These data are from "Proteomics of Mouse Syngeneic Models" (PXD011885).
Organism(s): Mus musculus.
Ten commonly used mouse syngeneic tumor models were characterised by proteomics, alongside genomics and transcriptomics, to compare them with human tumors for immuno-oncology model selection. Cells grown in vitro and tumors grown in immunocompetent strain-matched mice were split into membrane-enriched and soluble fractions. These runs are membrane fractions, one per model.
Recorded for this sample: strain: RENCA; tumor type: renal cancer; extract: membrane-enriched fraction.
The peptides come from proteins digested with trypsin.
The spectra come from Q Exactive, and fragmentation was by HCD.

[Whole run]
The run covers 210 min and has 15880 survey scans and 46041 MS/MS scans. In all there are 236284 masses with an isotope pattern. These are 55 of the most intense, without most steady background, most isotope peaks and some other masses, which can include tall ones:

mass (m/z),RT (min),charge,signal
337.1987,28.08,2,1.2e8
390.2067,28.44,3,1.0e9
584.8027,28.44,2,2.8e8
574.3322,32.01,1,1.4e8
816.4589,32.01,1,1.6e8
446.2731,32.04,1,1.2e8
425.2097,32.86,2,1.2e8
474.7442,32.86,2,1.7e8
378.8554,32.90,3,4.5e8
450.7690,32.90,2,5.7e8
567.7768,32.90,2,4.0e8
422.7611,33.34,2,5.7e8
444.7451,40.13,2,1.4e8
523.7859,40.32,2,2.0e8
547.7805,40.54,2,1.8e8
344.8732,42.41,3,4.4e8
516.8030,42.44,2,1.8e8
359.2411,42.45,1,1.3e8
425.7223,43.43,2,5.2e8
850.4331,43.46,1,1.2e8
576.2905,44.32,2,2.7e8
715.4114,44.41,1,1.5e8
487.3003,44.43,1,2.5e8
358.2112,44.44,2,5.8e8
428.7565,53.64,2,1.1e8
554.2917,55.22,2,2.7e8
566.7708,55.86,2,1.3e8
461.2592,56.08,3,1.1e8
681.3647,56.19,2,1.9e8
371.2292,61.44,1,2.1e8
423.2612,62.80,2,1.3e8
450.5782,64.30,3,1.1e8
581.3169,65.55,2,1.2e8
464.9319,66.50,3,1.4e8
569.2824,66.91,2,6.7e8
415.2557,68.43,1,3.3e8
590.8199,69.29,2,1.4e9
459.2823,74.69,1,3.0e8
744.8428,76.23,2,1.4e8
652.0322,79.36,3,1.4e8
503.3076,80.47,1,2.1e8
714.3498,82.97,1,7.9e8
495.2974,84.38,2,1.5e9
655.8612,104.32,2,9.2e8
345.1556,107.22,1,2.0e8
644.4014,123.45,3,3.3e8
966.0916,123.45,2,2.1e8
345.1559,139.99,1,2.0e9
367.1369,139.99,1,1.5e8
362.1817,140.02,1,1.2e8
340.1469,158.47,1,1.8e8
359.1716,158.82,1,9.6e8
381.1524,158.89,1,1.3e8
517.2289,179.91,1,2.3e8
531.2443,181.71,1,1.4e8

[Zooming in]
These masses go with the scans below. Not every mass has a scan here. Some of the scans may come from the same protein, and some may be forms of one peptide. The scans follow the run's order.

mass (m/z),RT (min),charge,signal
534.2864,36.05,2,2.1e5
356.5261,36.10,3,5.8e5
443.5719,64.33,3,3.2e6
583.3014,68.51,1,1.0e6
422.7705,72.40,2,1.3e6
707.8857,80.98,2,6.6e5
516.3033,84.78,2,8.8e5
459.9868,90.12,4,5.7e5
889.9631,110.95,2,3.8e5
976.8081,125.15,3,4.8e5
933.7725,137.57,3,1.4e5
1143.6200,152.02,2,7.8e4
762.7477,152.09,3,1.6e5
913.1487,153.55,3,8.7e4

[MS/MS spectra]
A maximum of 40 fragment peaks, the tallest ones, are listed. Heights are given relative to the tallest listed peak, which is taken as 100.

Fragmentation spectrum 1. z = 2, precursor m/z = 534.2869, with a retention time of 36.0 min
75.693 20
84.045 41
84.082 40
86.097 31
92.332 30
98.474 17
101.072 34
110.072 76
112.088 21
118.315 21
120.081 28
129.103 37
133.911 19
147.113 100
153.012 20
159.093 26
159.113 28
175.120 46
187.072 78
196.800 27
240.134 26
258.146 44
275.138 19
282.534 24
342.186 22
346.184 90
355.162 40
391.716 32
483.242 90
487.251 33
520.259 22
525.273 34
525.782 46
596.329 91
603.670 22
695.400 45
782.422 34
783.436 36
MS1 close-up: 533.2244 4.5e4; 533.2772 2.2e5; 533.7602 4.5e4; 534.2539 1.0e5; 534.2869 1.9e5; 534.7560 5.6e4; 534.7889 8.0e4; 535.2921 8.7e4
Call: EGVSVLHGNR - 99%
Interpreted peaks:
75.693 20 none
84.045 41 immonium E-H2O
84.082 40 none
86.097 31 immonium L/I
92.332 30 none
98.474 17 none
101.072 34 none
110.072 76 immonium H
112.088 21 immonium R-NH3
118.315 21 none
120.081 28 none
129.103 37 none
133.911 19 none
147.113 100 none
153.012 20 none
159.093 26 none
159.113 28 none
175.120 46 y1
187.072 78 b2
196.800 27 none
240.134 26 none
258.146 44 a3
275.138 19 none
282.534 24 none
342.186 22 none
346.184 90 y3
355.162 40 b4-H2O
391.716 32 y7++
483.242 90 y4
487.251 33 none
520.259 22 none
525.273 34 p-H2O++
525.782 46 none
596.329 91 y5
603.670 22 none
695.400 45 y6
782.422 34 y7
783.436 36 none

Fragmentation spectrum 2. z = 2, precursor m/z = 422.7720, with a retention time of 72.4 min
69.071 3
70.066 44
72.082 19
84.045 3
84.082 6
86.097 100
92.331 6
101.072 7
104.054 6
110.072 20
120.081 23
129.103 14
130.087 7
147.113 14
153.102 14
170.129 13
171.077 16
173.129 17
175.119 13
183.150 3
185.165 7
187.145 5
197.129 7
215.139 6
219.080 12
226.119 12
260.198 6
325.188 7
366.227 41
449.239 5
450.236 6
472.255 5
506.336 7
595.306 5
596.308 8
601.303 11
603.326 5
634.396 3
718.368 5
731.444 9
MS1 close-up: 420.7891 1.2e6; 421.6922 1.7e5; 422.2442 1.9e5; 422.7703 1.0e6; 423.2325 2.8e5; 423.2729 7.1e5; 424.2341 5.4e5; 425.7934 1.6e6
Call: IPQVFLK - 98%
Interpreted peaks:
69.071 3 none
70.066 44 immonium P
72.082 19 immonium V
84.045 3 immonium Q-NH3
84.082 6 immonium K-NH3
86.097 100 immonium L/I
92.331 6 none
101.072 7 immonium Q
104.054 6 none
110.072 20 none
120.081 23 immonium F
129.103 14 y1-H2O
130.087 7 y1-NH3
147.113 14 y1
153.102 14 none
170.129 13 none
171.077 16 none
173.129 17 none
175.119 13 none
183.150 3 a2
185.165 7 none
187.145 5 none
197.129 7 none
215.139 6 none
219.080 12 none
226.119 12 int PQ
260.198 6 y2
325.188 7 int PQV
366.227 41 y6++
449.239 5 none
450.236 6 none
472.255 5 int PQVF
506.336 7 y4
595.306 5 none
596.308 8 none
601.303 11 none
603.326 5 none
634.396 3 y5
718.368 5 none
731.444 9 y6

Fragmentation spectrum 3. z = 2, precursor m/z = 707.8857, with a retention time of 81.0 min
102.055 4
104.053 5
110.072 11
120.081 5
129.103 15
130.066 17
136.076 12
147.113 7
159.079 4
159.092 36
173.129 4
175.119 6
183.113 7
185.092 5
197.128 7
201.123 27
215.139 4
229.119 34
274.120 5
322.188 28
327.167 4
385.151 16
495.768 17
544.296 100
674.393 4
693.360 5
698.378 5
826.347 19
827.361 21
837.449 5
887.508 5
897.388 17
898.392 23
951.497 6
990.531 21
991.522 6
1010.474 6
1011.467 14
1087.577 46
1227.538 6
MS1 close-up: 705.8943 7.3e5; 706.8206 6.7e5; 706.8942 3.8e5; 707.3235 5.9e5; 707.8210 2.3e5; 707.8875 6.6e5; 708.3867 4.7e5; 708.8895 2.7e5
Call: EVVPPSIIMSSQK - 80%
Interpreted peaks:
102.055 4 a1
104.053 5 immonium M
110.072 11 none
120.081 5 none
129.103 15 y1-H2O
130.066 17 none
136.076 12 none
147.113 7 y1
159.079 4 none
159.092 36 none
173.129 4 none
175.119 6 none
183.113 7 none
185.092 5 int PS
197.128 7 int VP
201.123 27 a2
215.139 4 none
229.119 34 b2
274.120 5 none
322.188 28 none
327.167 4 none
385.151 16 none
495.768 17 y9++
544.296 100 y10++
674.393 4 none
693.360 5 y6
698.378 5 none
826.347 19 none
827.361 21 none
837.449 5 none
887.508 5 none
897.388 17 none
898.392 23 none
951.497 6 none
990.531 21 y9
991.522 6 none
1010.474 6 none
1011.467 14 none
1087.577 46 y10
1227.538 6 none

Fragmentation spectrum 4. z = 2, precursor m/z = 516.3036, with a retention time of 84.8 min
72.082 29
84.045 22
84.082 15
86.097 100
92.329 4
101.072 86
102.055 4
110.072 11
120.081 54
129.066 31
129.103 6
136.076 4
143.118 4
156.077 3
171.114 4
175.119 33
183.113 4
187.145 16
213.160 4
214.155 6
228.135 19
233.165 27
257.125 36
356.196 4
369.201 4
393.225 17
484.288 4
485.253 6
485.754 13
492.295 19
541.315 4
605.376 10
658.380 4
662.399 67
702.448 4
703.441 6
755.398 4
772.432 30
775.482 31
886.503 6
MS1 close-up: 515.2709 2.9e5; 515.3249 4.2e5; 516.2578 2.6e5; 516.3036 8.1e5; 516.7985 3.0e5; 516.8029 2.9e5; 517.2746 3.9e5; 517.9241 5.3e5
Call: GAQLGLVAFR - 99%
Interpreted peaks:
72.082 29 immonium V
84.045 22 immonium Q-NH3
84.082 15 none
86.097 100 immonium L/I
92.329 4 none
101.072 86 a2
102.055 4 none
110.072 11 none
120.081 54 immonium F
129.066 31 b2
129.103 6 none
136.076 4 none
143.118 4 int LG-CO
156.077 3 none
171.114 4 int LG
175.119 33 y1
183.113 4 none
187.145 16 none
213.160 4 int LV
214.155 6 none
228.135 19 none
233.165 27 none
257.125 36 b3
356.196 4 none
369.201 4 none
393.225 17 y3
484.288 4 none
485.253 6 none
485.754 13 none
492.295 19 y4
541.315 4 none
605.376 10 y5
658.380 4 none
662.399 67 y6
702.448 4 none
703.441 6 none
755.398 4 none
772.432 30 none
775.482 31 y7
886.503 6 none

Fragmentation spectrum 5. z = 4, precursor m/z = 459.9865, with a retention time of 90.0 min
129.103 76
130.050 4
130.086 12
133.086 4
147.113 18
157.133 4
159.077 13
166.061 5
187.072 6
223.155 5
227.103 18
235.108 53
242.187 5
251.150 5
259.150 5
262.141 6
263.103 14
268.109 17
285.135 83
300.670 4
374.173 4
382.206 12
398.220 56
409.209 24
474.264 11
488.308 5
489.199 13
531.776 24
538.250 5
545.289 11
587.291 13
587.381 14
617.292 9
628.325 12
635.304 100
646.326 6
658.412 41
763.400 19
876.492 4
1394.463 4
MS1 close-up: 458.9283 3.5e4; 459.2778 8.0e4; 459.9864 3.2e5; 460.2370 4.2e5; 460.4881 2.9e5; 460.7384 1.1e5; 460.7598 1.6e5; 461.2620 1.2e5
Call: FHIFTEDALKPEFDK - 99%
Interpreted peaks:
129.103 76 y1-H2O
130.050 4 none
130.086 12 y1-NH3
133.086 4 none
147.113 18 y1
157.133 4 none
159.077 13 int DA-CO
166.061 5 none
187.072 6 int DA
223.155 5 int HI-CO
227.103 18 int PE
235.108 53 int FD-CO
242.187 5 int LK
251.150 5 int HI
259.150 5 none
262.141 6 y2
263.103 14 int FD
268.109 17 none
285.135 83 b2
300.670 4 none
374.173 4 int PEF
382.206 12 y6++
398.220 56 b3
409.209 24 y3
474.264 11 y8++
488.308 5 none
489.199 13 int PEFD
531.776 24 y9++
538.250 5 y4
545.289 11 b4
587.291 13 y10-H2O++
587.381 14 none
617.292 9 y5-H2O
628.325 12 b5-H2O
635.304 100 y5
646.326 6 none
658.412 41 none
763.400 19 y6
876.492 4 y7
1394.463 4 none

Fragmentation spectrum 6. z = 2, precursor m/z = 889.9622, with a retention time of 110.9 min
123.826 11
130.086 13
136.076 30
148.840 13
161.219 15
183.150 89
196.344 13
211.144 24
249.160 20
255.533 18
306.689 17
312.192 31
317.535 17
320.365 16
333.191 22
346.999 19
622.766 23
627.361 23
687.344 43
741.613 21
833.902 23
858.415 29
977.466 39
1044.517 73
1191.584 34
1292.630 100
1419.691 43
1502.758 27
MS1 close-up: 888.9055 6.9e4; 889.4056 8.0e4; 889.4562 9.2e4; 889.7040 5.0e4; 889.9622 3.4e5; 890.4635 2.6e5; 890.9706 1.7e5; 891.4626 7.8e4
Call: LYPITFSVGNPQEWK - 99%
Interpreted peaks:
123.826 11 none
130.086 13 y1-NH3
136.076 30 immonium Y
148.840 13 none
161.219 15 none
183.150 89 int PI-CO
196.344 13 none
211.144 24 int PI
249.160 20 a2
255.533 18 none
306.689 17 none
312.192 31 int PIT
317.535 17 none
320.365 16 none
333.191 22 y2
346.999 19 none
622.766 23 none
627.361 23 none
687.344 43 y5
741.613 21 none
833.902 23 none
858.415 29 y7
977.466 39 none
1044.517 73 y9
1191.584 34 y10
1292.630 100 y11
1419.691 43 none
1502.758 27 y13

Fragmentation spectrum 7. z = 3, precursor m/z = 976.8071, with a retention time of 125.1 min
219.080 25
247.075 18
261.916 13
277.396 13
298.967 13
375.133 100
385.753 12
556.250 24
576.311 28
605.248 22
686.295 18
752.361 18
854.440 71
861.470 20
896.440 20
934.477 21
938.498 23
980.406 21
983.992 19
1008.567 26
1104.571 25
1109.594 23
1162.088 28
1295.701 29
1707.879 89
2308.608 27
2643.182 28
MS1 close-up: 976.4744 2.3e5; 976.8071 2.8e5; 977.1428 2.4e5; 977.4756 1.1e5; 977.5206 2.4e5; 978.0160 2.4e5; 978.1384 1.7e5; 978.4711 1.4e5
Call: DMQMVDLQTGTPWESVTFTALGTDRK picked at isotope +1 - 90%
Interpreted peaks:
219.080 25 a2
247.075 18 b2
261.916 13 none
277.396 13 none
298.967 13 none
375.133 100 b3
385.753 12 none
556.250 24 none
576.311 28 y5
605.248 22 b5
686.295 18 none
752.361 18 none
854.440 71 y15++
861.470 20 y8
896.440 20 y16-NH3++
934.477 21 none
938.498 23 none
980.406 21 none
983.992 19 y18++
1008.567 26 y9
1104.571 25 y20++
1109.594 23 y10
1162.088 28 y21++
1295.701 29 y12
1707.879 89 y15
2308.608 27 none
2643.182 28 none

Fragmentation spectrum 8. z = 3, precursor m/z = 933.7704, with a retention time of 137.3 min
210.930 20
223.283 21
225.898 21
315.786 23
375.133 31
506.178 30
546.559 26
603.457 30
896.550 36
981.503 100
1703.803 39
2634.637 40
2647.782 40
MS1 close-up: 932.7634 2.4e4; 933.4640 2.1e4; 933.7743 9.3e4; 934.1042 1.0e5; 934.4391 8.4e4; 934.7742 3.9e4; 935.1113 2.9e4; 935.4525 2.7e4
Call: DMQMVDLQTGTPWESVTFTALGTDR - 60%
Interpreted peaks:
210.930 20 none
223.283 21 none
225.898 21 none
315.786 23 none
375.133 31 b3
506.178 30 b4
546.559 26 none
603.457 30 none
896.550 36 none
981.503 100 y9
1703.803 39 none
2634.637 40 none
2647.782 40 none

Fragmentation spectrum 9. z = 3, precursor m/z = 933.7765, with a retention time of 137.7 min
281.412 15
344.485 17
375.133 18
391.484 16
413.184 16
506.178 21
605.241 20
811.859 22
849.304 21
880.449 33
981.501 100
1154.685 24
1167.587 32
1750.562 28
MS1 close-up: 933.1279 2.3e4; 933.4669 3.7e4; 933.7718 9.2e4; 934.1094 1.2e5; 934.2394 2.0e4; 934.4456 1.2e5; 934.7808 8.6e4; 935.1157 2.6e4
Call: DMQMVDLQTGTPWESVTFTALGTDR - 90%
Interpreted peaks:
281.412 15 none
344.485 17 none
375.133 18 b3
391.484 16 none
413.184 16 int PWE
506.178 21 b4
605.241 20 b5
811.859 22 none
849.304 21 none
880.449 33 y8
981.501 100 y9
1154.685 24 none
1167.587 32 y11
1750.562 28 none

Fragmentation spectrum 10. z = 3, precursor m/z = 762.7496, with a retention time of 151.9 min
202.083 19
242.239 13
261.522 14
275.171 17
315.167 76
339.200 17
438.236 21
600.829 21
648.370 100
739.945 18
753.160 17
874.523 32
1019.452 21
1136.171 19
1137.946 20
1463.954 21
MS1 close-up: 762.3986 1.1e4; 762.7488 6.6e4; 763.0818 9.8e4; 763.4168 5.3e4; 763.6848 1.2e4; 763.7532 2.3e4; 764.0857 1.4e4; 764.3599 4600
Call: NSLIPAGLAWEEMLLPLYQK - 90%
Interpreted peaks:
202.083 19 b2
242.239 13 none
261.522 14 none
275.171 17 y2
315.167 76 b3
339.200 17 int IPAG
438.236 21 y3
600.829 21 none
648.370 100 y5
739.945 18 none
753.160 17 none
874.523 32 y7
1019.452 21 none
1136.171 19 none
1137.946 20 none
1463.954 21 none

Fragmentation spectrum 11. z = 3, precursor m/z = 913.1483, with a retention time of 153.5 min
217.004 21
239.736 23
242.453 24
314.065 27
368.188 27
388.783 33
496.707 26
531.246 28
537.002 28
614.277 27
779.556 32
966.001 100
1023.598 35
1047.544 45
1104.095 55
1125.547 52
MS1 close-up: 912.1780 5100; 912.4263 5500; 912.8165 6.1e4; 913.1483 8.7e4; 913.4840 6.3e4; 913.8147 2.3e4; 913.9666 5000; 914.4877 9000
Call: DVDSLLYVDTDVLFLRPVDDIWK picked at isotope +1 - 60%
Interpreted peaks:
217.004 21 none
239.736 23 none
242.453 24 none
314.065 27 none
368.188 27 none
388.783 33 none
496.707 26 none
531.246 28 none
537.002 28 none
614.277 27 none
779.556 32 none
966.001 100 y16++
1023.598 35 none
1047.544 45 y17++
1104.095 55 y18++
1125.547 52 none

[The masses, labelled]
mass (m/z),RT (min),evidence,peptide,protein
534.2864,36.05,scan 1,EGVSVLHGNR,Gxylt2
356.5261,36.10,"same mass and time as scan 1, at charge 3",EGVSVLHGNR,Gxylt2
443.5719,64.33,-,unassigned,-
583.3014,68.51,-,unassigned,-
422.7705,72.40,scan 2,IPQVFLK,Gxylt2
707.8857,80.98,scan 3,EVVPPSIIMSSQK (uncertain),"Ndufa7, if the peptide is right"
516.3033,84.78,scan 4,GAQLGLVAFR,Bcs1l
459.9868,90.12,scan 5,FHIFTEDALKPEFDK,Gxylt2
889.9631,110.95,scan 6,LYPITFSVGNPQEWK,Gxylt2
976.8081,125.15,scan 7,DMQMVDLQTGTPWESVTFTALGTDRK picked at isotope +1,Bcs1l
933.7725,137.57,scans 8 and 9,DMQMVDLQTGTPWESVTFTALGTDR,Bcs1l
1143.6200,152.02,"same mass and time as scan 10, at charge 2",NSLIPAGLAWEEMLLPLYQK,Gxylt2
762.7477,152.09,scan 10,NSLIPAGLAWEEMLLPLYQK,Gxylt2
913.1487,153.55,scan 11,DVDSLLYVDTDVLFLRPVDDIWK picked at isotope +1 (uncertain),"Gxylt2, if the peptide is right"

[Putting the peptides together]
- Scans 1, 2, 5, 6 and 10: 5 peptides of Glucoside xylosyltransferase 2 (Gxylt2, Q810K9). These scans cover residues 142-156, 173-187, 286-305, 355-364 and 414-420 of its 444 residues. Scan 11 may belong here too.
- Scans 4, 7 and 9: 3 peptides of Mitochondrial chaperone BCS1 (Bcs1l, Q9CZP5). These scans cover residues 35-44 and 120-145 of its 418 residues. Scan 8 may belong here too.